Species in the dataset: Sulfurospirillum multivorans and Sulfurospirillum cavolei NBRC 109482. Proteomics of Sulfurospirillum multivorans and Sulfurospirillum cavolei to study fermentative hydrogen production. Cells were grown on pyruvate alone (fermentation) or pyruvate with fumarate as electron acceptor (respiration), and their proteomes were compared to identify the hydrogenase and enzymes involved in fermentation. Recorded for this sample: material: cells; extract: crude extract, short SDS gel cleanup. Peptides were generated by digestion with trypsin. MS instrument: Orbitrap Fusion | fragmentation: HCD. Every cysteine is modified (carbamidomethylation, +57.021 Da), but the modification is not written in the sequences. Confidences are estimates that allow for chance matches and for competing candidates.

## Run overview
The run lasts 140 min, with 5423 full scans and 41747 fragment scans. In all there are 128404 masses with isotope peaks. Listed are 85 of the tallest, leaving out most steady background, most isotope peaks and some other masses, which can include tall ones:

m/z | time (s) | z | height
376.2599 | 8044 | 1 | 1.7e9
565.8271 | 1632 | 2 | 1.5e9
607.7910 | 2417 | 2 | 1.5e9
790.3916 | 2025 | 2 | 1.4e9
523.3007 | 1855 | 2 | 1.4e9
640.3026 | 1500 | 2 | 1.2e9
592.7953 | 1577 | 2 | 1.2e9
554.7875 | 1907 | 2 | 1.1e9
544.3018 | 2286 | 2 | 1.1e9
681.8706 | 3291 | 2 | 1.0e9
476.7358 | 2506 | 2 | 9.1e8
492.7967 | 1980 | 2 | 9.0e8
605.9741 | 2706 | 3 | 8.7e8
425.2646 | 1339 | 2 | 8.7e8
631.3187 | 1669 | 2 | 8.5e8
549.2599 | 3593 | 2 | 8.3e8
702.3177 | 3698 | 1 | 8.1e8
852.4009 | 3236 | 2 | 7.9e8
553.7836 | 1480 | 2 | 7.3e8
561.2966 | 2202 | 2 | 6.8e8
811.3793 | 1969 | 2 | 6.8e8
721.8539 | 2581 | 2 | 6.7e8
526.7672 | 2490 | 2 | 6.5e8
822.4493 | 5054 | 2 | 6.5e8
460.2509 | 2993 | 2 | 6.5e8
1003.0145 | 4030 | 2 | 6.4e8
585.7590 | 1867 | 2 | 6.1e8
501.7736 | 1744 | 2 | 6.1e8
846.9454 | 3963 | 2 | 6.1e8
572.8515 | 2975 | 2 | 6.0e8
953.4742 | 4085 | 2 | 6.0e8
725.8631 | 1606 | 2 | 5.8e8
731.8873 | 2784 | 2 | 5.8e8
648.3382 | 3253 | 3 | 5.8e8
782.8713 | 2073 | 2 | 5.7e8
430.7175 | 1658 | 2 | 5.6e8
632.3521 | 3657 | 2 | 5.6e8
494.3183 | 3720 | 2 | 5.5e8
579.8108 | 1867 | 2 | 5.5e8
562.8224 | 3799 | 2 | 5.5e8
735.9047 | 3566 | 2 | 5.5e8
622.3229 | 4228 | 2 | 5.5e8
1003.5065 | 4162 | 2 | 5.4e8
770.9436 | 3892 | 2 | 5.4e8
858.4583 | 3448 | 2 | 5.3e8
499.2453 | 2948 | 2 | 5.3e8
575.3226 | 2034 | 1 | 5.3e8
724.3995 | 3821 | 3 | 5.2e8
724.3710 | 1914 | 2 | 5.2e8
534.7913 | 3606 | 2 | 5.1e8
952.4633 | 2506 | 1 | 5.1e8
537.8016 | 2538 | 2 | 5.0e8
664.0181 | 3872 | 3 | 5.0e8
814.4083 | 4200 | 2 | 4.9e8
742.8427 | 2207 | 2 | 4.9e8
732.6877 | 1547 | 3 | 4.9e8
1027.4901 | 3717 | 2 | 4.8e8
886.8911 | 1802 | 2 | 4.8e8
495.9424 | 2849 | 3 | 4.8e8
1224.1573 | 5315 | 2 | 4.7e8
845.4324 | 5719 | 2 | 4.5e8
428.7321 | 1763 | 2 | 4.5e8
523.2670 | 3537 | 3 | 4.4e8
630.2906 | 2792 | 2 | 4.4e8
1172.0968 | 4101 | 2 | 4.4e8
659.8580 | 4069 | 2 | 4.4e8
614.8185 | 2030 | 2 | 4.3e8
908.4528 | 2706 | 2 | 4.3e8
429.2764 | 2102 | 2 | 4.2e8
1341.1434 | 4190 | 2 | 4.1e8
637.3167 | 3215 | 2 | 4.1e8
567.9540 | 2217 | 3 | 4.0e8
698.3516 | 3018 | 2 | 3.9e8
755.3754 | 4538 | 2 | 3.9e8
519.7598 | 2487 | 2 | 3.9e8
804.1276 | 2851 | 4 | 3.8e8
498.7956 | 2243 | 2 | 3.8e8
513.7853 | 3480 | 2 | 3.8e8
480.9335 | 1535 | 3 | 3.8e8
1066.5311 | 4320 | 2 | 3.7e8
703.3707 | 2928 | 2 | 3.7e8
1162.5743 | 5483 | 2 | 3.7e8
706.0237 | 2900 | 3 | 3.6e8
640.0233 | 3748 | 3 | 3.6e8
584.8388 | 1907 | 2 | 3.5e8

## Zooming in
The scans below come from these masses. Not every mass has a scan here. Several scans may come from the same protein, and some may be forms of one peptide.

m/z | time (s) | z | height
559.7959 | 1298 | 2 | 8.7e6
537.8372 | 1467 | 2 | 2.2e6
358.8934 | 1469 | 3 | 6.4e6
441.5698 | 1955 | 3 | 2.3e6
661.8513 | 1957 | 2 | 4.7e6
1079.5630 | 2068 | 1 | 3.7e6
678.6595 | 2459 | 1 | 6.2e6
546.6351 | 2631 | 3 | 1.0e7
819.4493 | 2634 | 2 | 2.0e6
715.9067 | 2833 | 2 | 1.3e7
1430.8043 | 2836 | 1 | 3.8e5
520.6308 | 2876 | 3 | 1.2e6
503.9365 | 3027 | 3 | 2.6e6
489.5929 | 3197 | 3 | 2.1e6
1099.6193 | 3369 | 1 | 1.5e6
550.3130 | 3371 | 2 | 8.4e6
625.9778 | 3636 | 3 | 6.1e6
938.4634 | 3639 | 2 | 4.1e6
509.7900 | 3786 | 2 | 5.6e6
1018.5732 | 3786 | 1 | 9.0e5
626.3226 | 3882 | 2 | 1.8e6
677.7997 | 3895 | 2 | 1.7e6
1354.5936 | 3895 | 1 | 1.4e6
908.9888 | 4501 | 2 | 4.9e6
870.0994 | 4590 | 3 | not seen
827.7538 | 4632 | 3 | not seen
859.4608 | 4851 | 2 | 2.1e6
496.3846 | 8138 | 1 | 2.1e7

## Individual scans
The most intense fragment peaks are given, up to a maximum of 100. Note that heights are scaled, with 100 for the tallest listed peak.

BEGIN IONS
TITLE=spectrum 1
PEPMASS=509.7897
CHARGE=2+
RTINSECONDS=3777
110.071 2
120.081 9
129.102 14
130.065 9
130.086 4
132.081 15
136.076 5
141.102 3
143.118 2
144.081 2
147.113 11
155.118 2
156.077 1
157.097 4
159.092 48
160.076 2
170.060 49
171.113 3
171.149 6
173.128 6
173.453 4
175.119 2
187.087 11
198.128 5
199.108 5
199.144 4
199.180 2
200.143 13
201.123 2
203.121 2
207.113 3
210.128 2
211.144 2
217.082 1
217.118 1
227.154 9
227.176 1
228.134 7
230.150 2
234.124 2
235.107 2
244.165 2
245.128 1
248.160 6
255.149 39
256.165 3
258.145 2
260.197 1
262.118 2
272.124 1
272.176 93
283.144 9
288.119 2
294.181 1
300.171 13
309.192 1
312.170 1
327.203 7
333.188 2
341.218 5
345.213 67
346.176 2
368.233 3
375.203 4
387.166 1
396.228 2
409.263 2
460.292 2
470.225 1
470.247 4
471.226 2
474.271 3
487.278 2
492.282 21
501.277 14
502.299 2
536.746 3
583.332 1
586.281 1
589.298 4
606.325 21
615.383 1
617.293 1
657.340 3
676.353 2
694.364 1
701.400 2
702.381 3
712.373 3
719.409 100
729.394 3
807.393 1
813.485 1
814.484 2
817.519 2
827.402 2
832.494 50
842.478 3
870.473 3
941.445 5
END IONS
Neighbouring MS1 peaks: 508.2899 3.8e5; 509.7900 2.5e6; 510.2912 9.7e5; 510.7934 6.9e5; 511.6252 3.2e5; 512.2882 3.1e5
What each peak is:
- 147.113: y1 +K
- 248.160: y2 +T
- 345.213: y3 +P
- 492.282: y4 +F
- 606.325: y5 +N
- 719.409: y6 +L
- 832.494: y7 +I
- 300.171: b2 +WI
- 129.102: y1-H2O
- 130.086: y1-NH3
- 230.150: y2-H2O
- 327.203: y3-H2O
- 474.271: y4-H2O
- 589.298: y5-NH3
- 701.400: y6-H2O
- 702.381: y6-NH3
- 814.484: y7-H2O
- 657.340: b5-NH3
- 272.176: a2
- 501.277: prec-NH3++
- 171.113: int(PT-CO)
- 199.108: int(PT)
- 199.180: int(IL-CO)
- 227.176: int(IL)
- 228.134: int(LN)
- 234.124: int(NF-CO)
- 245.128: int(FP)
- 262.118: int(NF)
- 341.218: int(ILN)
- 346.176: int(FPT)
- 375.203: int(LNF)
- 120.081: immonium F
- 159.092: immonium W
Leading candidate: WILNFPTK
Confidence: confident, 99%
Also possible: n/a

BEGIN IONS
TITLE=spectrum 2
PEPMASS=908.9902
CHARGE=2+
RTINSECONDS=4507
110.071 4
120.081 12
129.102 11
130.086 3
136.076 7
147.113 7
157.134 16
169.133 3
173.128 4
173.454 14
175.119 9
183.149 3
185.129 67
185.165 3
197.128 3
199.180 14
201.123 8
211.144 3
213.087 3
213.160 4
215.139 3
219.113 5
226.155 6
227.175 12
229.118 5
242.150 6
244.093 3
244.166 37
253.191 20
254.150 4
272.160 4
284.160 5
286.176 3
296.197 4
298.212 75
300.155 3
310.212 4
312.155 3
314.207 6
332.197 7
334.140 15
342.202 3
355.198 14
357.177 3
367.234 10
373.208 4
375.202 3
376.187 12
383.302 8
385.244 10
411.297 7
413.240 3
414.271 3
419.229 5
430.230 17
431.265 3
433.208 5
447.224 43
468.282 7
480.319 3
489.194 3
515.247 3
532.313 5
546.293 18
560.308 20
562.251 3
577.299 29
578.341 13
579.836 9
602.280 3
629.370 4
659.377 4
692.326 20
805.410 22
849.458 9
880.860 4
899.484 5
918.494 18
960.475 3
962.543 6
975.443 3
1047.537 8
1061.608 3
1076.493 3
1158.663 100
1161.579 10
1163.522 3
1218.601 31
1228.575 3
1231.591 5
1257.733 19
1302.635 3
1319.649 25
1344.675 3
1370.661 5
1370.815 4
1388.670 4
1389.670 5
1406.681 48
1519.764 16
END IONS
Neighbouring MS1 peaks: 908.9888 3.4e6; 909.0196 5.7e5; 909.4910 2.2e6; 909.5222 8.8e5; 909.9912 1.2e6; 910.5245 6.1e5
What each peak is:
- 147.113: y1 +K
- 244.166: y2 +P
- 373.208: y3 +E
- 430.230: y4 +G
- 577.299: y5 +F
- 692.326: y6 +D
- 805.410: y7 +L
- 918.494: y8 +I
- 1047.537: y9 +E
- 1161.579: y10 +N
- 1218.601: y11 +G
- 1319.649: y12 +T
- 1406.681: y13 +S
- 1519.764: y14 +L
- 185.129: b2 +IA
- 298.212: b3 +I
- 411.297: b4 +L
- 899.484: b9
- 129.102: y1-H2O
- 130.086: y1-NH3
- 226.155: y2-H2O
- 355.198: y3-H2O
- 1388.670: y13-H2O
- 480.319: b5-H2O
- 157.134: a2
- 383.302: a4
- 173.128: int(LS-CO)
- 199.180: int(IL-CO)
- 201.123: int(LS)
- 227.175: int(IL)
- 229.118: int(LD)
- 244.093: int(NE)
- 296.197: int(ILS-H2O)
- 314.207: int(ILS)
- 334.140: int(FGE)
- 342.202: int(ILD)
- 357.177: int(NEI)
- 376.187: int(LDF)
- 385.244: int(AILS)
- 433.208: int(LDFG)
- 120.081: immonium F
- 1389.670: y13-H2O isotope
Leading candidate: IAILSTGNEILDFGEPK
Confidence: confident, 99%
Also possible: n/a

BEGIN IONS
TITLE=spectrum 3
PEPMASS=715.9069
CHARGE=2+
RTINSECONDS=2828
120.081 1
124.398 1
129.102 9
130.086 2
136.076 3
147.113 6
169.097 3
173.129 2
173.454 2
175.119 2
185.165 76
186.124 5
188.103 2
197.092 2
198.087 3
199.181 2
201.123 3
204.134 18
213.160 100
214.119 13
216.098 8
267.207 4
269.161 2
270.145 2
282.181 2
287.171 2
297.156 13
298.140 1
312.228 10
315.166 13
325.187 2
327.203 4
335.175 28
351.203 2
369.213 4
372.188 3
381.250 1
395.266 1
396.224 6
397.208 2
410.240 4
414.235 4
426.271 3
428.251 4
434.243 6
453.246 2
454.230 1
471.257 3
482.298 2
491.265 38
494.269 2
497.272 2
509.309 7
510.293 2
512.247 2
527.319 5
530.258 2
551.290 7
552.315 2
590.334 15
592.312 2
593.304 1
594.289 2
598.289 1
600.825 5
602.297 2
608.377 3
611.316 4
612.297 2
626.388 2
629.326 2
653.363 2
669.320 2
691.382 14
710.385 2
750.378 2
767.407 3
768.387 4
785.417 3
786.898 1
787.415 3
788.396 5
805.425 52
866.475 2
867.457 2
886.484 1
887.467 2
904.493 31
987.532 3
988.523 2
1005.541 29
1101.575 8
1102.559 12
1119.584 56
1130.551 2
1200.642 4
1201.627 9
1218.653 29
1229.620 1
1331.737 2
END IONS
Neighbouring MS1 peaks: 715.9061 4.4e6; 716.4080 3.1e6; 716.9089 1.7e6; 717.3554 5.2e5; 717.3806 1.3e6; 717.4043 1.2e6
What each peak is:
- 147.113: y1 +K
- 204.134: y2 +G
- 335.175: y3 +M
- 434.243: y4 +V
- 491.265: y5 +G
- 590.334: y6 +V
- 691.382: y7 +T
- 805.425: y8 +N
- 904.493: y9 +V
- 1005.541: y10 +T
- 1119.584: y11 +N
- 1218.653: y12 +V
- 1331.737: y13 +L
- 213.160: b2 +VL
- 312.228: b3 +V
- 426.271: b4 +N
- 527.319: b5 +T
- 626.388: b6 +V
- 129.102: y1-H2O
- 130.086: y1-NH3
- 186.124: y2-H2O
- 787.415: y8-H2O
- 788.396: y8-NH3
- 886.484: y9-H2O
- 887.467: y9-NH3
- 987.532: y10-H2O
- 988.523: y10-NH3
- 494.269: y10-H2O++
- 1101.575: y11-H2O
- 1102.559: y11-NH3
- 551.290: y11-H2O++
- 1200.642: y12-H2O
- 1201.627: y12-NH3
- 600.825: y12-H2O++
- 509.309: b5-H2O
- 510.293: b5-NH3
- 608.377: b6-H2O
- 185.165: a2
- 173.129: int(TV-CO)
- 188.103: int(NT-CO)
- 198.087: int(NT-H2O)
- 201.123: int(TV)
- 214.119: int(VN)
- 216.098: int(NT)
- 297.156: int(VNT-H2O)
- 315.166: int(VNT)
- 327.203: int(LVN)
- 372.188: int(NTVG)
- 414.235: int(VNTV)
- 428.251: int(LVNT)
Leading candidate: VLVNTVNTVGVMGK
Confidence: confident, 99%
Also possible: n/a

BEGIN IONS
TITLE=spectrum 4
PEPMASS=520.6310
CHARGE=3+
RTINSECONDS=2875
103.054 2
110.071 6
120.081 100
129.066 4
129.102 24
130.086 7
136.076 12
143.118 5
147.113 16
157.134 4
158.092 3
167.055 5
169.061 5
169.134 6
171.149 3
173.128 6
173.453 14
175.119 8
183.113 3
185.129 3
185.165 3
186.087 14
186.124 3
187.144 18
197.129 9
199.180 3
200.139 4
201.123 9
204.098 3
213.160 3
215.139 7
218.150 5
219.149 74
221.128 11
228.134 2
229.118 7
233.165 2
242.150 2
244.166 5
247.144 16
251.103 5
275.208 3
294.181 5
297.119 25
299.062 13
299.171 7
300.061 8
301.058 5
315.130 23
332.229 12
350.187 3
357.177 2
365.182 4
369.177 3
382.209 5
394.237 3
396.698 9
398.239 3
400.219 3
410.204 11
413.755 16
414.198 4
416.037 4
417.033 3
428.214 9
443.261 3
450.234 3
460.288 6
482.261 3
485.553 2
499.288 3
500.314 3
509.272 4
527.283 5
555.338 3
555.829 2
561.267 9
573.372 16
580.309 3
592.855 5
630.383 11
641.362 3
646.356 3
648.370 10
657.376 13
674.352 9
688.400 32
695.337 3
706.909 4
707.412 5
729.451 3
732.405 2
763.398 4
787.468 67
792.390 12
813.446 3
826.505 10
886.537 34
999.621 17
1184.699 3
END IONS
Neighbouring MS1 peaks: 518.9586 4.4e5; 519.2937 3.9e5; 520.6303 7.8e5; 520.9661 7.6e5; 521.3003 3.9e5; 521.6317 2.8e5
What each peak is:
- 147.113: y1 +K
- 275.208: y2 +K
- 332.229: y3 +G
- 460.288: y4 +Q
- 573.372: y5 +L
- 688.400: y6 +D
- 787.468: y7 +V
- 394.237: y7++
- 886.537: y8 +V
- 999.621: y9 +L
- 500.314: y9++
- 1184.699: y11 +GQ
- 592.855: y11++
- 657.376: y12++ +E
- 706.909: y13++ +V
- 247.144: b2 +FV
- 561.267: b5 +EGQ
- 674.352: b6 +L
- 129.102: y1-H2O
- 130.086: y1-NH3
- 443.261: y4-NH3
- 555.338: y10-H2O++
- 555.829: y10-NH3++
- 648.370: y12-H2O++
- 219.149: a2
- 646.356: a6
- 158.092: int(GQ-CO)
- 185.165: int(LV-CO)
- 186.087: int(GQ)
- 186.124: int(GK)
- 201.123: int(VE-CO)
- 213.160: int(LV)
- 229.118: int(VE)
- 242.150: int(QL)
- 297.119: int(EGQ-H2O)
- 299.171: int(GQL)
- 315.130: int(EGQ)
- 357.177: int(DLQ)
- 398.239: int(GQLV)
- 414.198: int(VEGQ)
- 428.214: int(EGQL)
- 120.081: immonium F
- 707.412: y13++ isotope
Leading candidate: FVEGQLVVDLQGKK
Confidence: confident, 99%
Also possible: n/a

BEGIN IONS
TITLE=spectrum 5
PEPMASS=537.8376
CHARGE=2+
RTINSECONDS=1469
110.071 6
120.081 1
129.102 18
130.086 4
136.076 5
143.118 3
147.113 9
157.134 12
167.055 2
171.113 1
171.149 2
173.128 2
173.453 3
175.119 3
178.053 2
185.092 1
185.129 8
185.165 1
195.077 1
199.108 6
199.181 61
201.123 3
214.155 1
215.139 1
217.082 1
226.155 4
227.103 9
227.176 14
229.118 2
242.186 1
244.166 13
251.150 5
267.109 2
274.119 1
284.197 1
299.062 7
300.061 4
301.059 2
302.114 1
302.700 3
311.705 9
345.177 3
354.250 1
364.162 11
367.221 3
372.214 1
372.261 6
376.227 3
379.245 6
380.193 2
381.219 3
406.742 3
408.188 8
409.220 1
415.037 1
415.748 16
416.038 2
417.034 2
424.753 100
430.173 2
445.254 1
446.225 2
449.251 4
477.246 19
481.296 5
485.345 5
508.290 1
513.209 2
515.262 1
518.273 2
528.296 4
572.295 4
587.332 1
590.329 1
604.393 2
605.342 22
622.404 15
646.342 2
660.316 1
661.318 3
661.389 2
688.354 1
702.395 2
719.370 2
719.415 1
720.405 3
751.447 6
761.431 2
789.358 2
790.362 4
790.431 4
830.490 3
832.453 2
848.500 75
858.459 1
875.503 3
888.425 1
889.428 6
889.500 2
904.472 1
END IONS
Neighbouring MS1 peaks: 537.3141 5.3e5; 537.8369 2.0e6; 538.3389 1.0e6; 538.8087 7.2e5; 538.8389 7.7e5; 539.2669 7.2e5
What each peak is:
- 147.113: y1 +K
- 244.166: y2 +P
- 372.261: y3 +K
- 485.345: y4 +L
- 622.404: y5 +H
- 311.705: y5++
- 751.447: y6 +E
- 376.227: y6++
- 848.500: y7 +P
- 424.753: y7++
- 481.296: y8++ +I
- 227.176: b2 +II
- 590.329: b5 +PEH
- 129.102: y1-H2O
- 130.086: y1-NH3
- 226.155: y2-H2O
- 354.250: y3-H2O
- 367.221: y6-H2O++
- 830.490: y7-H2O
- 415.748: y7-H2O++
- 199.181: a2
- 199.108: int(PE-CO)
- 227.103: int(PE)
- 242.186: int(LK)
- 251.150: int(HL)
- 267.109: int(EH)
- 364.162: int(PEH)
- 379.245: int(HLK)
- 380.193: int(EHL)
- 477.246: int(IPEH)
- 508.290: int(EHLK)
- 605.342: int(PEHLK)
- 702.395: int(PEHLKP)
- 110.071: immonium H
Leading candidate: IIPEHLKPK
Confidence: confident, 99%
Also possible: n/a

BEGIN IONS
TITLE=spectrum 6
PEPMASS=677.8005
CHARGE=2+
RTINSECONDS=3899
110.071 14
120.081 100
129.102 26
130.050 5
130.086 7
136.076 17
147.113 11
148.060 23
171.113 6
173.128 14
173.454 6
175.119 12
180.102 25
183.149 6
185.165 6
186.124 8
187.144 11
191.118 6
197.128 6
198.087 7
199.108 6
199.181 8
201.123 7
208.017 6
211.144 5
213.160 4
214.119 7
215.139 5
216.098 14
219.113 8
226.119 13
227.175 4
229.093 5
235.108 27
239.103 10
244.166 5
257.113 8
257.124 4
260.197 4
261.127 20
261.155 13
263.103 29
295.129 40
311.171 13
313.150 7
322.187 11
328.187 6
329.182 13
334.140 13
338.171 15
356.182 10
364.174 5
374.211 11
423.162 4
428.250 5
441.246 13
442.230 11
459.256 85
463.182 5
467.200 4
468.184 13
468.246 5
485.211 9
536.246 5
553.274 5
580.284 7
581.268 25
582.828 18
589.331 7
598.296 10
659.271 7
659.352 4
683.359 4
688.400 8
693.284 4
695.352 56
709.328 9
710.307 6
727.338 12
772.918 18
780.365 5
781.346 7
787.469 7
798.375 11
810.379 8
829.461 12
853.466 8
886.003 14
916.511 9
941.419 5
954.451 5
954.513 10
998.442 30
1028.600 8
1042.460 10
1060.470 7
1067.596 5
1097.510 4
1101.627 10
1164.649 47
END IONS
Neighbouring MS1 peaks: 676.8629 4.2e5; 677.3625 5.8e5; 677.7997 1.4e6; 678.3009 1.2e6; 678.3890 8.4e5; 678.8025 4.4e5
What each peak is:
- 148.060: y1 +E
- 295.129: y2 +F
- 257.124: b2 +QQ
- 485.211: b4 +NN
- 598.296: b5 +I
- 727.338: b6 +E
- 798.375: b7 +A
- 1060.470: b9 +FD
- 130.050: y1-H2O
- 467.200: b4-H2O
- 468.184: b4-NH3
- 580.284: b5-H2O
- 581.268: b5-NH3
- 709.328: b6-H2O
- 710.307: b6-NH3
- 780.365: b7-H2O
- 781.346: b7-NH3
- 1042.460: b9-H2O
- 334.140: int(AFD)
- 463.182: int(EAFD)
- 120.081: immonium F
Leading candidate: QQNNIEAFDFE
Confidence: confident, 99%
Also possible: n/a

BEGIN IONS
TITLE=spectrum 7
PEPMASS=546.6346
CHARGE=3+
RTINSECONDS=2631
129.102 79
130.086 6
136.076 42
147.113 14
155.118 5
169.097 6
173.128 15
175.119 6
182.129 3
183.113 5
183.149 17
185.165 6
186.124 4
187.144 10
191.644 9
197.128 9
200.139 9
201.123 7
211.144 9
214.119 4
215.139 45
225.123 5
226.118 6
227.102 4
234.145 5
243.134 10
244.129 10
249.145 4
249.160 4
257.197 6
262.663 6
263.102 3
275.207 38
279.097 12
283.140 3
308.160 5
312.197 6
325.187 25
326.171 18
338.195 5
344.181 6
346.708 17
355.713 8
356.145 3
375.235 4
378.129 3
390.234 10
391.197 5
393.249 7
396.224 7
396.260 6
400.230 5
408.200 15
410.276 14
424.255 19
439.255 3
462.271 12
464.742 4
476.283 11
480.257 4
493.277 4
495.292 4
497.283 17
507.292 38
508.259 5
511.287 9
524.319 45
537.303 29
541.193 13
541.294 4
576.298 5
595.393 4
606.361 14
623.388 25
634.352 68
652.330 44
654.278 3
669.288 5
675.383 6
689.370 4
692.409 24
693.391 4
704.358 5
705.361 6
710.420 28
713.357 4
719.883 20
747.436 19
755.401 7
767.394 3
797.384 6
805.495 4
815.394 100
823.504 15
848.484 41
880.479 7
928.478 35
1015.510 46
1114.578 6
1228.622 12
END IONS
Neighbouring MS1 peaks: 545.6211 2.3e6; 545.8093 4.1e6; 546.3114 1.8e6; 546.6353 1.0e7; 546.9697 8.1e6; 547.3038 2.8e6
What each peak is:
- 147.113: y1 +K
- 275.207: y2 +K
- 390.234: y3 +D
- 537.303: y4 +F
- 652.330: y5 +D
- 815.394: y6 +Y
- 408.200: y6++
- 928.478: y7 +I
- 464.742: y7++
- 1015.510: y8 +S
- 508.259: y8++
- 1114.578: y9 +V
- 1228.622: y10 +N
- 719.883: y12++ +PI
- 480.257: y12+++
- 755.401: y13++ +A
- 200.139: b2 +KA
- 410.276: b4 +PI
- 524.319: b5 +N
- 262.663: b5++
- 623.388: b6 +V
- 312.197: b6++
- 710.420: b7 +S
- 355.713: b7++
- 823.504: b8 +I
- 129.102: y1-H2O
- 130.086: y1-NH3
- 257.197: y2-H2O
- 797.384: y6-H2O
- 182.129: b2-H2O
- 183.113: b2-NH3
- 393.249: b4-NH3
- 197.128: b4-NH3++
- 507.292: b5-NH3
- 606.361: b6-NH3
- 692.409: b7-H2O
- 693.391: b7-NH3
- 346.708: b7-H2O++
- 805.495: b8-H2O
- 595.393: a6
- 169.097: int(AP)
- 173.128: int(SI-CO)
- 183.149: int(PI-CO)
- 186.124: int(NV-CO)
- 201.123: int(SI)
- 211.144: int(PI)
- 214.119: int(NV)
- 244.129: int(DK)
- 263.102: int(DF)
- 279.097: int(YD)
- 325.187: int(PIN)
- 378.129: int(DFD)
- 391.197: int(FDK)
- 396.224: int(APIN)
- 424.255: int(PINV)
- 511.287: int(PINVS)
- 541.193: int(YDFD)
- 136.076: immonium Y
Leading candidate: KAPINVSIYDFDKK
Confidence: confident, 99%
Also possible: n/a
Probable co-eluting peptide: EITLSATSLR, 2+, precursor 545.81. Ions: y1 175.119, b2 243.134, b3 344.181, y3 375.235, y4 476.283, y6 634.352, y7 747.436, y8 848.484

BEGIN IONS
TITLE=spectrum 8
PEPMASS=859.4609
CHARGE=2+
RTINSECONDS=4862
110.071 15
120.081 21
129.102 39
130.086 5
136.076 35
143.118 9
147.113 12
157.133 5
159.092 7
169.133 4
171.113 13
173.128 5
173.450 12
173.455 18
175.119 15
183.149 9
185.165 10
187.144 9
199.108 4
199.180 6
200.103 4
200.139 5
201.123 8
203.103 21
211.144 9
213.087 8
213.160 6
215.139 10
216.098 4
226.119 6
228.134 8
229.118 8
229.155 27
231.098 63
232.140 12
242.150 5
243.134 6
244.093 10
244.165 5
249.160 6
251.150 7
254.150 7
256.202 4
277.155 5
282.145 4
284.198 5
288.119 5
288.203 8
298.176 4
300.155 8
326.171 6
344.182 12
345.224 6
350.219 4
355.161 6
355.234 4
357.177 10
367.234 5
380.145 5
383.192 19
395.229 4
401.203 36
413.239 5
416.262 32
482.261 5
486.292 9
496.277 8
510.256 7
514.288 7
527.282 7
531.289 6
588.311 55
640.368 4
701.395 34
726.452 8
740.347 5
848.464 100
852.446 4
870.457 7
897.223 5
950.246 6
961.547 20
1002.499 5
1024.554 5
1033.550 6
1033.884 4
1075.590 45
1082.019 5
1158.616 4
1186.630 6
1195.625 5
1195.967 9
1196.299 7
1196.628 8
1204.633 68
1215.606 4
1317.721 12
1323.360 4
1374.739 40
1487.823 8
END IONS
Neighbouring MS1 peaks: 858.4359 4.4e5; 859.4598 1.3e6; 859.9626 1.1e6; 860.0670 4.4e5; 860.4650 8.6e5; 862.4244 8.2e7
What each peak is:
- 175.119: y1 +R
- 232.140: y2 +G
- 345.224: y3 +L
- 416.262: y4 +A
- 531.289: y5 +D
- 588.311: y6 +G
- 701.395: y7 +I
- 848.464: y8 +F
- 961.547: y9 +I
- 1075.590: y10 +N
- 1204.633: y11 +E
- 1317.721: y12 +I
- 1374.739: y13 +G
- 1487.823: y14 +I
- 231.098: b2 +TE
- 344.182: b3 +I
- 401.203: b4 +G
- 514.288: b5 +I
- 870.457: b8 +ENI
- 1186.630: y11-H2O
- 213.087: b2-H2O
- 326.171: b3-H2O
- 383.192: b4-H2O
- 496.277: b5-H2O
- 740.347: b7-NH3
- 852.446: b8-H2O
- 203.103: a2
- 486.292: a5
- 143.118: int(IG-CO)
- 171.113: int(IG)
- 200.139: int(NI-CO)
- 215.139: int(EI-CO)
- 216.098: int(EN-CO)
- 228.134: int(NI)
- 242.150: int(ALG)
- 243.134: int(EI)
- 244.093: int(EN)
- 282.145: int(EIG-H2O)
- 284.198: int(IGI)
- 300.155: int(EIG)
- 357.177: int(IEN)
- 413.239: int(EIGI)
- 120.081: immonium F
Leading candidate: TEIGIENIFIGDALGR
Confidence: confident, 99%
Also possible: n/a

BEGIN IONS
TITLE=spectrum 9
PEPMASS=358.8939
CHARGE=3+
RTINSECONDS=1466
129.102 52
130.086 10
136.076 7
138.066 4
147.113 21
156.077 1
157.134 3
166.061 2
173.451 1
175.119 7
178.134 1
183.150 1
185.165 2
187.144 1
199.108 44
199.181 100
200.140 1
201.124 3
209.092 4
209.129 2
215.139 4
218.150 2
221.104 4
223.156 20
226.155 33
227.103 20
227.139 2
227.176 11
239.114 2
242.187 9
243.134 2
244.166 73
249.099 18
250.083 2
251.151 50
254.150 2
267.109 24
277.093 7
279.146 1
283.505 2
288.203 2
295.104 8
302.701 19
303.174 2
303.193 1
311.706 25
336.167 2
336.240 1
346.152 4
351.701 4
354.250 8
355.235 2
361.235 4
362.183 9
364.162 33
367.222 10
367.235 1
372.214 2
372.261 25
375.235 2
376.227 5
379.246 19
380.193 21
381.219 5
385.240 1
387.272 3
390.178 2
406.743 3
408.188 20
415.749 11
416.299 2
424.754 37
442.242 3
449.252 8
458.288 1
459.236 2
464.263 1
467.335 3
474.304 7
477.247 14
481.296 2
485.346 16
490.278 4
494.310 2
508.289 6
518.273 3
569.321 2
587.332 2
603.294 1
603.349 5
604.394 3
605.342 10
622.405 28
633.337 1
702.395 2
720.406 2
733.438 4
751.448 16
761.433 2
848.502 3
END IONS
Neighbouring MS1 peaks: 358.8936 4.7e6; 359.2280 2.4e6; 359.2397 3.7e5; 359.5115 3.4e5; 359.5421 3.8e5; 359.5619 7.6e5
Same neutral mass as scan 5, in a different charge state and at about the same time. Shared peaks include scan 5's y4, y5, y5++, y6, y6++, y7, y7++ and y8++.
What each peak is:
- 147.113: y1 +K
- 244.166: y2 +P
- 372.261: y3 +K
- 485.346: y4 +L
- 622.405: y5 +H
- 311.706: y5++
- 751.448: y6 +E
- 376.227: y6++
- 848.502: y7 +P
- 424.754: y7++
- 283.505: y7+++
- 481.296: y8++ +I
- 227.176: b2 +II
- 129.102: y1-H2O
- 130.086: y1-NH3
- 226.155: y2-H2O
- 227.139: y2-NH3
- 354.250: y3-H2O
- 355.235: y3-NH3
- 467.335: y4-H2O
- 303.193: y5-NH3++
- 733.438: y6-H2O
- 367.222: y6-H2O++
- 415.749: y7-H2O++
- 199.181: a2
- 199.108: int(PE-CO)
- 209.092: int(PE-H2O)
- 223.156: int(HL-CO)
- 227.103: int(PE)
- 239.114: int(EH-CO)
- 242.187: int(LK)
- 249.099: int(EH-H2O)
- 251.151: int(HL)
- 267.109: int(EH)
- 346.152: int(PEH-H2O)
- 362.183: int(EHL-H2O)
- 364.162: int(PEH)
- 379.246: int(HLK)
- 380.193: int(EHL)
- 477.247: int(IPEH)
- 508.289: int(EHLK)
- 605.342: int(PEHLK)
- 702.395: int(PEHLKP)
Leading candidate: IIPEHLKPK
Confidence: confident, 99%
Also possible: n/a

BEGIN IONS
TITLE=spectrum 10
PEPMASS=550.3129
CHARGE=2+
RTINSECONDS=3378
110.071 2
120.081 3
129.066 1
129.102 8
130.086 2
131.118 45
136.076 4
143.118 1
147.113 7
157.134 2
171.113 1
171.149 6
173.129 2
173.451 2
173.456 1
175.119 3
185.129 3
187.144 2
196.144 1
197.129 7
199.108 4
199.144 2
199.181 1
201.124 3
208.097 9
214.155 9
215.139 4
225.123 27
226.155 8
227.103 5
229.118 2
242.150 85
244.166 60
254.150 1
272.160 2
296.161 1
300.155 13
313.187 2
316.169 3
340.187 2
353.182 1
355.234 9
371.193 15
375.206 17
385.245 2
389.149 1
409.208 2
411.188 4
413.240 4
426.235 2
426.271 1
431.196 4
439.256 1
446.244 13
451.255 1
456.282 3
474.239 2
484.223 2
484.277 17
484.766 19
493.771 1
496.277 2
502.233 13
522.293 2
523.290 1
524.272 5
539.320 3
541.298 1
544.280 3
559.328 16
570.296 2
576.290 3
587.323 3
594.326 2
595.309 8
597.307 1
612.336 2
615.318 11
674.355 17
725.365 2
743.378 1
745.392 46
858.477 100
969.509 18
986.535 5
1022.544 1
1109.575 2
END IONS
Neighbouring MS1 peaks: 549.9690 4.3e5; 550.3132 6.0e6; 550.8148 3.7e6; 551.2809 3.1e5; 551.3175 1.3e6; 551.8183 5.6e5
What each peak is:
- 147.113: y1 +K
- 244.166: y2 +P
- 375.206: y3 +M
- 446.244: y4 +A
- 559.328: y5 +I
- 674.355: y6 +D
- 745.392: y7 +A
- 858.477: y8 +L
- 986.535: y9 +Q
- 493.771: y9++
- 242.150: b2 +LQ
- 355.234: b3 +L
- 426.271: b4 +A
- 541.298: b5 +D
- 129.102: y1-H2O
- 130.086: y1-NH3
- 226.155: y2-H2O
- 969.509: y9-NH3
- 484.766: y9-H2O++
- 225.123: b2-NH3
- 523.290: b5-H2O
- 524.272: b5-NH3
- 214.155: a2
- 157.134: int(LA-CO)
- 185.129: int(LA)
- 201.124: int(DI-CO)
- 229.118: int(DI)
- 300.155: int(LAD)
- 313.187: int(QLA)
- 316.169: int(IAM)
- 371.193: int(ADIA)
- 413.240: int(LADI)
- 431.196: int(DIAM)
Leading candidate: LQLADIAMPK
Confidence: confident, 99%
Also possible: n/a

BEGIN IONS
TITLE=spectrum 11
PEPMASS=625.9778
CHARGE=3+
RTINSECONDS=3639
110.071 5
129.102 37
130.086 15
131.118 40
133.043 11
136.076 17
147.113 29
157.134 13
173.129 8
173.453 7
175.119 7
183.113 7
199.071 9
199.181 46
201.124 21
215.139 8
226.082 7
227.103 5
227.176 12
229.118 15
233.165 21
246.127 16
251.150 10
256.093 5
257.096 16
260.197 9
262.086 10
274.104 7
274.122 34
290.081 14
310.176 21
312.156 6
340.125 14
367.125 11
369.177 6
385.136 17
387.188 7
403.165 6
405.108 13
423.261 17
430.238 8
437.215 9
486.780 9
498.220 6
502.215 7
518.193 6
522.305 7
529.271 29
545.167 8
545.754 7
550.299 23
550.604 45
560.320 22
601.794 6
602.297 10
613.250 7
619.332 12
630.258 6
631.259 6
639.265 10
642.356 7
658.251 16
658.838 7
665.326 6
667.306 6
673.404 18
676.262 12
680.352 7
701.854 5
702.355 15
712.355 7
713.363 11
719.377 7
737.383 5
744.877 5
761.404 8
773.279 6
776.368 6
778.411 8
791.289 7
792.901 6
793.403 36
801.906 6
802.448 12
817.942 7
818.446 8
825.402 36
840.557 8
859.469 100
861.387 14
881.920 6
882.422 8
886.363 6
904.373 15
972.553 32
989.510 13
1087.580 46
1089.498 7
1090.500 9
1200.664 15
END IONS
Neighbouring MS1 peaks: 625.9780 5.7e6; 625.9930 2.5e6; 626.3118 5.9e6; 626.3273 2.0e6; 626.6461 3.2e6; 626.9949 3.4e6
What each peak is:
- 147.113: y1 +K
- 310.176: y2 +Y
- 423.261: y3 +L
- 560.320: y4 +H
- 673.404: y5 +L
- 802.448: y6 +E
- 859.469: y7 +G
- 430.238: y7++
- 972.553: y8 +I
- 486.780: y8++
- 1087.580: y9 +D
- 1200.664: y10 +L
- 737.383: y13++ +DGT
- 801.906: y14++ +E
- 881.920: y15++ +C
- 274.122: b2 +LC
- 403.165: b3 +E
- 518.193: b4 +D
- 676.262: b6 +GT
- 904.373: b8 +LD
- 129.102: y1-H2O
- 130.086: y1-NH3
- 642.356: y11-H2O++
- 792.901: y14-H2O++
- 658.251: b6-H2O
- 886.363: b8-H2O
- 246.127: a2
- 256.093: int(DGT-H2O)
- 274.104: int(DGT)
- 387.188: int(DGTL)
- 405.108: int(CED)
- 437.215: int(GELH)
- 110.071: immonium H
- 133.043: immonium C(cam)
- 136.076: immonium Y
- 882.422: y15++ isotope
Leading candidate: LCEDGTLDIGELHLYK
Confidence: confident, 99%
Also possible: n/a

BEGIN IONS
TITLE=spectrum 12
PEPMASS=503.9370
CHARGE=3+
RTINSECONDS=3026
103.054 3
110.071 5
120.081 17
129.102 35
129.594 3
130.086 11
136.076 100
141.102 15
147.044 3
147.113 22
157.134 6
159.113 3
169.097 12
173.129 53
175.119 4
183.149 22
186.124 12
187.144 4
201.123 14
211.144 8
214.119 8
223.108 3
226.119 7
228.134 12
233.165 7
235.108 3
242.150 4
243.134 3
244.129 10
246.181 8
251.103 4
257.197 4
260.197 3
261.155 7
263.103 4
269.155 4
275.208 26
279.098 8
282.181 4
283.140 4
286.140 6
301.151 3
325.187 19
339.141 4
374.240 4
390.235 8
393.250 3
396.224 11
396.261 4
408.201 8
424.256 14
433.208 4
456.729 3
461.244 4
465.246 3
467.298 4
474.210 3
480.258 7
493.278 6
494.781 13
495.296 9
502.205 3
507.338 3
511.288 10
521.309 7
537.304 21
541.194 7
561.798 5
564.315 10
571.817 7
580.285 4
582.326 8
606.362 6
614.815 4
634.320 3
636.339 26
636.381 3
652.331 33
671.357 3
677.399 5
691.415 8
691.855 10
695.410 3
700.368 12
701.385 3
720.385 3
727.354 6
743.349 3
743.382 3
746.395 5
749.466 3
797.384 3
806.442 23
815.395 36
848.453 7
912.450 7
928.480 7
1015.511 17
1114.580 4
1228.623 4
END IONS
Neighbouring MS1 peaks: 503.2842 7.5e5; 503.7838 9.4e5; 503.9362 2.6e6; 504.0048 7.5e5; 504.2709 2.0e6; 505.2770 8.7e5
Compared with scan 7, the neutral mass is about 128.09 Da lighter. Shared peaks include that scan's y5, y6, y6++, y7, y8, y9, y10 and y12+++. Moved by the same mass: scan 7's b4 to 282.181 (b3 here), b5 to 396.224 (b4 here), b6 to 495.296 (b5 here), b7 to 582.326 (b6 here), b8 to 695.410 (b7 here).
What each peak is:
- 147.113: y1 +K
- 275.208: y2 +K
- 390.235: y3 +D
- 537.304: y4 +F
- 269.155: y4++
- 652.331: y5 +D
- 815.395: y6 +Y
- 408.201: y6++
- 928.480: y7 +I
- 1015.511: y8 +S
- 1114.580: y9 +V
- 1228.623: y10 +N
- 614.815: y10++
- 671.357: y11++ +I
- 480.258: y12+++ +P
- 169.097: b2 +AP
- 282.181: b3 +I
- 396.224: b4 +N
- 495.296: b5 +V
- 582.326: b6 +S
- 695.410: b7 +I
- 129.102: y1-H2O
- 130.086: y1-NH3
- 257.197: y2-H2O
- 129.594: y2-NH3++
- 634.320: y5-H2O
- 797.384: y6-H2O
- 564.315: b6-H2O
- 677.399: b7-H2O
- 141.102: a2
- 467.298: a5
- 173.129: int(SI-CO)
- 183.149: int(PI-CO)
- 186.124: int(NV-CO)
- 201.123: int(SI)
- 211.144: int(PI)
- 214.119: int(NV)
- 228.134: int(IN)
- 235.108: int(DF-CO)
- 244.129: int(DK)
- 251.103: int(YD-CO)
- 263.103: int(DF)
- 279.098: int(YD)
- 283.140: int(NVS-H2O)
- 301.151: int(NVS)
- 325.187: int(PIN)
- 424.256: int(PINV)
- 511.288: int(PINVS)
- 541.194: int(YDFD)
- 120.081: immonium F
- 136.076: immonium Y
Leading candidate: APINVSIYDFDKK
Confidence: confident, 99%
Also possible: n/a

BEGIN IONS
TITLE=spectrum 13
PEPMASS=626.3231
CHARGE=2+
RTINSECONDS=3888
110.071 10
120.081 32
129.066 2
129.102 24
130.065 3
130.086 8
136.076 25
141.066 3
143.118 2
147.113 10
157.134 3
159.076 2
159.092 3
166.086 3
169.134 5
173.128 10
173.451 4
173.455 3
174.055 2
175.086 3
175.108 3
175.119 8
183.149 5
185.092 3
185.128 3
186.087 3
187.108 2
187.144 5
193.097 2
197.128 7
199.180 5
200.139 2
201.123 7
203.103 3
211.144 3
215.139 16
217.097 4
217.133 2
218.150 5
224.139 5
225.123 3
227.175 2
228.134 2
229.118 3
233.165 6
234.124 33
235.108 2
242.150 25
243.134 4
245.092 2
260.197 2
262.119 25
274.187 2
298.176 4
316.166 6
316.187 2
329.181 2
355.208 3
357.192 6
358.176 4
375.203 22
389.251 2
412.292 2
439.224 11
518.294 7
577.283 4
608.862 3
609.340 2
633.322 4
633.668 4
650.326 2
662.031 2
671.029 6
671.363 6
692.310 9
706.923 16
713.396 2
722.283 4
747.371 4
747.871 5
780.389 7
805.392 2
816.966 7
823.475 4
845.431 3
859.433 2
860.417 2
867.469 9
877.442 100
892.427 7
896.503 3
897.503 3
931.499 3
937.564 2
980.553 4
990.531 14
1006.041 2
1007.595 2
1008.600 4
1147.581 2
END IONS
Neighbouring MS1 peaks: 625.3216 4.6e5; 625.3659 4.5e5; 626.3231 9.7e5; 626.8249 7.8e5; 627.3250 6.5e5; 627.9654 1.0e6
What each peak is:
- 175.119: y1 +R
- 389.251: y3 +TL
- 518.294: y4 +E
- 633.322: y5 +D
- 780.389: y6 +F
- 877.442: y7 +P
- 439.224: y7++
- 990.531: y8 +L
- 262.119: b2 +NF
- 375.203: b3 +L
- 859.433: y7-H2O
- 860.417: y7-NH3
- 245.092: b2-NH3
- 357.192: b3-H2O
- 358.176: b3-NH3
- 234.124: a2
- 183.149: int(LP-CO)
- 187.144: int(TL-CO)
- 197.128: int(TL-H2O)
- 211.144: int(LP)
- 215.139: int(TL)
- 120.081: immonium F
Leading candidate: NFLPFDETLR
Confidence: confident, 99%
Also possible: n/a

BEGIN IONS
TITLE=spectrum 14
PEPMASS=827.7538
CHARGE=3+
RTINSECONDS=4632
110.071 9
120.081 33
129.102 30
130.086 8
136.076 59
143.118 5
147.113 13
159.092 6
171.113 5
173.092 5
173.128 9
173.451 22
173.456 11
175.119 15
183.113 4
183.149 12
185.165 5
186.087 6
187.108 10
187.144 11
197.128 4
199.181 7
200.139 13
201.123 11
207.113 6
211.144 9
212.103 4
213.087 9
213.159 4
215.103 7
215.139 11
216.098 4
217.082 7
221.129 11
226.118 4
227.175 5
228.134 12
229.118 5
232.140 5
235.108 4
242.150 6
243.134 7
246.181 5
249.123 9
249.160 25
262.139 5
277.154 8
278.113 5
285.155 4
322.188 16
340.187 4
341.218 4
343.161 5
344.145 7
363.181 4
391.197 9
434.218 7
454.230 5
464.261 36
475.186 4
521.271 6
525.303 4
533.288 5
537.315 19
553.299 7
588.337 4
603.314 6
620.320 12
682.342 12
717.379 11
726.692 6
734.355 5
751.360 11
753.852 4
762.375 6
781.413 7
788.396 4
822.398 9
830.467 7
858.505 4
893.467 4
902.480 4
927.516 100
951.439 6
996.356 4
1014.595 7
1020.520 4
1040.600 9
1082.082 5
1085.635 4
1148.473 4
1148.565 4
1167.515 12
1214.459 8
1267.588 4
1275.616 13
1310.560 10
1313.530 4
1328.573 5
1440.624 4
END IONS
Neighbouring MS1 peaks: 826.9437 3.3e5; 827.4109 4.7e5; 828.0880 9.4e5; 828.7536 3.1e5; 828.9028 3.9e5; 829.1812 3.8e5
What each peak is:
- 147.113: y1 +K
- 246.181: y2 +V
- 588.337: y5 +NVE
- 717.379: y6 +E
- 830.467: y7 +I
- 927.516: y8 +P
- 464.261: y8++
- 1040.600: y9 +I
- 249.123: b2 +TF
- 1328.573: b13
- 129.102: y1-H2O
- 130.086: y1-NH3
- 603.314: b6-H2O
- 734.355: b7-H2O
- 1310.560: b13-H2O
- 221.129: a2
- 340.187: int(PIE)
- 343.161: int(ENV)
- 454.230: int(PIEN)
- 553.299: int(PIENV)
- 682.342: int(PIENVE)
- 120.081: immonium F
Leading candidate: TFTGTLMSEGSDTLIPIENVEVK
Confidence: fairly confident, 90%
Also possible: n/a

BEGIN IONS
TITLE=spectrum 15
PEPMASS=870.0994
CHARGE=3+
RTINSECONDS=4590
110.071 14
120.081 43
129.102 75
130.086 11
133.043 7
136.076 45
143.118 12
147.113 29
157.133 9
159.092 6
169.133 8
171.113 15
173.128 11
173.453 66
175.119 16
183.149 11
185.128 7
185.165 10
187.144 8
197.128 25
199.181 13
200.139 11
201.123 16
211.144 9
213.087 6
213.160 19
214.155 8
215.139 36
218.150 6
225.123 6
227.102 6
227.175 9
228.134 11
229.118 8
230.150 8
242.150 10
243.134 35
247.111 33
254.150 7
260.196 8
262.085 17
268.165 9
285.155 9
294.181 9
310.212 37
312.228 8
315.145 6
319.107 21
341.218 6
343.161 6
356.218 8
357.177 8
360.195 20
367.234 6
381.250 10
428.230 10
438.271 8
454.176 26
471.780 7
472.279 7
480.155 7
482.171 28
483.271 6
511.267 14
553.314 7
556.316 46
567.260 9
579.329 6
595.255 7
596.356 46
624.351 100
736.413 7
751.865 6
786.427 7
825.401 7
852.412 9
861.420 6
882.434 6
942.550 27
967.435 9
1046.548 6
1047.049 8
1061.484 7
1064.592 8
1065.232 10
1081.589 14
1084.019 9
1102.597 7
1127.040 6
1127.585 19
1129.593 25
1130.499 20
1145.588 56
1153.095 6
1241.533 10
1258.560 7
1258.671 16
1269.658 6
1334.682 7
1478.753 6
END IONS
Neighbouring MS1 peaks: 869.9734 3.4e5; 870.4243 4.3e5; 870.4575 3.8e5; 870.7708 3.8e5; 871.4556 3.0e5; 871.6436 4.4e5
What each peak is:
- 147.113: y1 +K
- 294.181: y2 +F
- 852.412: y7
- 967.435: y8 +D
- 1130.499: y9 +Y
- 1258.560: y10 +Q
- 1127.040: y18++
- 243.134: b2 +EL
- 356.218: b3 +I
- 129.102: y1-H2O
- 130.086: y1-NH3
- 1241.533: y10-NH3
- 1061.484: y17-H2O++
- 225.123: b2-H2O
- 215.139: a2
- 341.218: int(ILN)
- 343.161: int(LND)
- 357.177: int(NEL)
- 120.081: immonium F
- 136.076: immonium Y
Leading candidate: ELILNDTKYFIQYDDSNELFK
Confidence: fairly confident, 90%
Also possible: n/a
Probable co-eluting peptide: CTGYIPLVDAVM[Oxidation]DAAK, 2+, precursor 870.42. Ions: y2 218.150, b2 262.085, b3 319.107, b4 482.171, b5 595.255, y11 1145.588, y12 1258.671, y14 1478.753

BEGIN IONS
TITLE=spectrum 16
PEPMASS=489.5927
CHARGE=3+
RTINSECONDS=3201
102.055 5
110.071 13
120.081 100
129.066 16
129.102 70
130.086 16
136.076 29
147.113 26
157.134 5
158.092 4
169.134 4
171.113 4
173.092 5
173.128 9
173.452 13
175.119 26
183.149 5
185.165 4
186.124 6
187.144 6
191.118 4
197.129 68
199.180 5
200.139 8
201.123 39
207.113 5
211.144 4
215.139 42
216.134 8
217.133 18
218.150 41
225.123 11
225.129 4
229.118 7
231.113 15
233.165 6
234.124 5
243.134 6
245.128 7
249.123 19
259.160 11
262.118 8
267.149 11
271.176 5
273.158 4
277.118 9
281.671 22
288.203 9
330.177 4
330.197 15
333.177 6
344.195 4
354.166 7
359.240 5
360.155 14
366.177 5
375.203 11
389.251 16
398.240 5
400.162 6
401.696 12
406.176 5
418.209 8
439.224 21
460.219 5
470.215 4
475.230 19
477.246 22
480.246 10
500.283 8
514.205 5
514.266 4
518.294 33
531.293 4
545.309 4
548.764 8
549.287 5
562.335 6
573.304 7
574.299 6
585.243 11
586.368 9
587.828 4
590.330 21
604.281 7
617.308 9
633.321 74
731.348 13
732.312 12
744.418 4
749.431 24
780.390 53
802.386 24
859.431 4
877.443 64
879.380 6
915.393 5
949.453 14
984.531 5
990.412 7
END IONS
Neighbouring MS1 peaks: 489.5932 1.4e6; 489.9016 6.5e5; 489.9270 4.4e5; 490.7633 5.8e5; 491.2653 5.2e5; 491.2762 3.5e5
Compared with scan 13, this peptide measures about 215.12 Da heavier. The peaks in common include scan 13's y1, y3, y4, y5, y6, y7 and y7++. Shifted by that mass: that scan's b2 to 477.246 (b4 here), b3 to 590.330 (b5 here).
What each peak is:
- 175.119: y1 +R
- 288.203: y2 +L
- 389.251: y3 +T
- 518.294: y4 +E
- 633.321: y5 +D
- 780.390: y6 +F
- 877.443: y7 +P
- 439.224: y7++
- 216.134: b2 +SK
- 330.177: b3 +N
- 477.246: b4 +F
- 590.330: b5 +L
- 344.195: b6++ +P
- 158.092: y1-NH3
- 271.176: y2-NH3
- 186.124: y3-H2O++
- 500.283: y4-H2O
- 859.431: y7-H2O
- 460.219: b4-NH3
- 573.304: b5-NH3
- 562.335: a5
- 360.155: int(PFD)
- 375.203: int(NFL)
- 102.055: immonium E
- 120.081: immonium F
Leading candidate: SKNFLPFDETLR
Confidence: confident, 98%
Also possible: n/a

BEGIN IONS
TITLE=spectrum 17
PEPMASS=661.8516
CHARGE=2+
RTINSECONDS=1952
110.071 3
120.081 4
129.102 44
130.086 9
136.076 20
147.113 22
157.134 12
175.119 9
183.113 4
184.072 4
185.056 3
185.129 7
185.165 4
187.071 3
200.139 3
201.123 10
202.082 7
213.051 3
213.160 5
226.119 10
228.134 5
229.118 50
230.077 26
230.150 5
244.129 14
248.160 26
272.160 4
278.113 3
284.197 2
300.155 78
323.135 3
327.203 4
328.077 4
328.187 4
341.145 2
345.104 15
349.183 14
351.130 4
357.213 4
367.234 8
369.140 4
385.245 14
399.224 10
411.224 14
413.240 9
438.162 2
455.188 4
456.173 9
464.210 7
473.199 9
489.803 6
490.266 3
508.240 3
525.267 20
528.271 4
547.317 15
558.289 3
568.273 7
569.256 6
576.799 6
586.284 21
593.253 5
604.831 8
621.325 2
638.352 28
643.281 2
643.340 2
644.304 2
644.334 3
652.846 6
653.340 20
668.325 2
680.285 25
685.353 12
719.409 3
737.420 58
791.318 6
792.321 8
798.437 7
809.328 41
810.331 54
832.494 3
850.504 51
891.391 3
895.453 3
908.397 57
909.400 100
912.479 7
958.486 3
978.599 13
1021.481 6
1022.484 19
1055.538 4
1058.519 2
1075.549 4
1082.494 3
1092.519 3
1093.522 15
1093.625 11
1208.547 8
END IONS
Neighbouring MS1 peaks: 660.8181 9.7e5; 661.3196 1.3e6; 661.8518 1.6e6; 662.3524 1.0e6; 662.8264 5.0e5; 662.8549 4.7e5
What each peak is:
- 147.113: y1 +K
- 248.160: y2 +T
- 411.224: y3 +Y
- 525.267: y4 +N
- 638.352: y5 +L
- 737.420: y6 +V
- 850.504: y7 +I
- 978.599: y8 +K
- 489.803: y8++
- 1093.625: y9 +D
- 547.317: y9++
- 604.831: y10++ +D
- 230.077: b2 +ND
- 345.104: b3 +D
- 473.199: b4 +K
- 586.284: b5 +I
- 685.353: b6 +V
- 798.437: b7 +L
- 912.479: b8 +N
- 1075.549: b9 +Y
- 129.102: y1-H2O
- 130.086: y1-NH3
- 230.150: y2-H2O
- 508.240: y4-NH3
- 621.325: y5-NH3
- 719.409: y6-H2O
- 832.494: y7-H2O
- 213.051: b2-NH3
- 328.077: b3-NH3
- 455.188: b4-H2O
- 456.173: b4-NH3
- 568.273: b5-H2O
- 569.256: b5-NH3
- 668.325: b6-NH3
- 895.453: b8-NH3
- 1058.519: b9-NH3
- 202.082: a2
- 558.289: a5
- 652.846: prec-H2O++
- 653.340: prec-NH3++
- 327.203: int(VLN)
- 357.213: int(DKI)
- 490.266: int(VLNY)
- 136.076: immonium Y
Leading candidate: NDDKIVLNYTK
Confidence: confident, 99%
Also possible: n/a
Probable co-eluting peptide: LDAIVESEDSSR, 2+, precursor 660.82. Ions: y1 175.119, b2 229.118, b3 300.155, y3 349.183, b4 413.240, y4 464.210, y5 593.253, y6 680.285, y7 809.328, y8 908.397, y9 1021.481, y10 1092.519

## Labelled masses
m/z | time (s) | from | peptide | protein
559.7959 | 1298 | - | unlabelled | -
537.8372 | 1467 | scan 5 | IIPEHLKPK | ADP-ribose 1''-phosphate phophatase-like protein (A0AA86ANJ9)
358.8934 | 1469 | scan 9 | IIPEHLKPK | ADP-ribose 1''-phosphate phophatase-like protein (A0AA86ANJ9)
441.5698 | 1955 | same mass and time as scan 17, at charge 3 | NDDKIVLNYTK | ADP-ribose 1''-phosphate phophatase-like protein (A0AA86ANJ9)
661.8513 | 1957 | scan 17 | NDDKIVLNYTK | ADP-ribose 1''-phosphate phophatase-like protein (A0AA86ANJ9)
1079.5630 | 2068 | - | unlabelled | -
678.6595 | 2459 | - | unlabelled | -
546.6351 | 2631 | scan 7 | KAPINVSIYDFDKK | ADP-ribose 1''-phosphate phophatase-like protein (A0AA86ANJ9)
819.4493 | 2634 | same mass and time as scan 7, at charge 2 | KAPINVSIYDFDKK | ADP-ribose 1''-phosphate phophatase-like protein (A0AA86ANJ9)
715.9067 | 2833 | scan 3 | VLVNTVNTVGVMGK | ADP-ribose 1''-phosphate phophatase-like protein (A0AA86ANJ9)
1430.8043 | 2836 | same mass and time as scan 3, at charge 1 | VLVNTVNTVGVMGK | ADP-ribose 1''-phosphate phophatase-like protein (A0AA86ANJ9)
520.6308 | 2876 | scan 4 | FVEGQLVVDLQGKK | moeA
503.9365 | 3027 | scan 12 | APINVSIYDFDKK | ADP-ribose 1''-phosphate phophatase-like protein (A0AA86ANJ9)
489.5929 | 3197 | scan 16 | SKNFLPFDETLR | moeA
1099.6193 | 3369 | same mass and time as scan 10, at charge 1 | LQLADIAMPK | ADP-ribose 1''-phosphate phophatase-like protein (A0AA86ANJ9)
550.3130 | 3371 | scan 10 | LQLADIAMPK | ADP-ribose 1''-phosphate phophatase-like protein (A0AA86ANJ9)
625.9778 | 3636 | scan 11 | LCEDGTLDIGELHLYK | ADP-ribose 1''-phosphate phophatase-like protein (A0AA86ANJ9)
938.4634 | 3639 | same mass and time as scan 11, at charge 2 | LCEDGTLDIGELHLYK | ADP-ribose 1''-phosphate phophatase-like protein (A0AA86ANJ9)
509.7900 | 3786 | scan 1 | WILNFPTK | ADP-ribose 1''-phosphate phophatase-like protein (A0AA86ANJ9)
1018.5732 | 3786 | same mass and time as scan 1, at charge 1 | WILNFPTK | ADP-ribose 1''-phosphate phophatase-like protein (A0AA86ANJ9)
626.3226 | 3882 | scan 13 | NFLPFDETLR | moeA
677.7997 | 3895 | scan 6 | QQNNIEAFDFE | ADP-ribose 1''-phosphate phophatase-like protein (A0AA86ANJ9)
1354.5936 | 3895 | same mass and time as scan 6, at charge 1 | QQNNIEAFDFE | ADP-ribose 1''-phosphate phophatase-like protein (A0AA86ANJ9)
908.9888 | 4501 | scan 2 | IAILSTGNEILDFGEPK | moeA
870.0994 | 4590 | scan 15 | ELILNDTKYFIQYDDSNELFK | ADP-ribose 1''-phosphate phophatase-like protein (A0AA86ANJ9)
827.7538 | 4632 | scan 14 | TFTGTLMSEGSDTLIPIENVEVK | moeA
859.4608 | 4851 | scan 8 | TEIGIENIFIGDALGR | moeA
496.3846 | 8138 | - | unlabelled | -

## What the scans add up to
- Scans 1, 3, 5, 6, 7, 9, 10, 11, 12, 15 and 17: 10 peptides of ADP-ribose 1''-phosphate phophatase-like protein (SMUL_2552, A0AA86ANJ9). These scans cover residues 16-29, 49-64, 69-76, 102-111, 135-157, 191-211 and 268-289 of its 289 residues.
- Scans 2, 4, 8, 13, 14 and 16: 6 peptides of Molybdopterin molybdenumtransferase (moeA, A0AA86AQZ8). These scans cover residues 2-13, 21-36, 95-117, 177-193 and 352-365 of its 404 residues.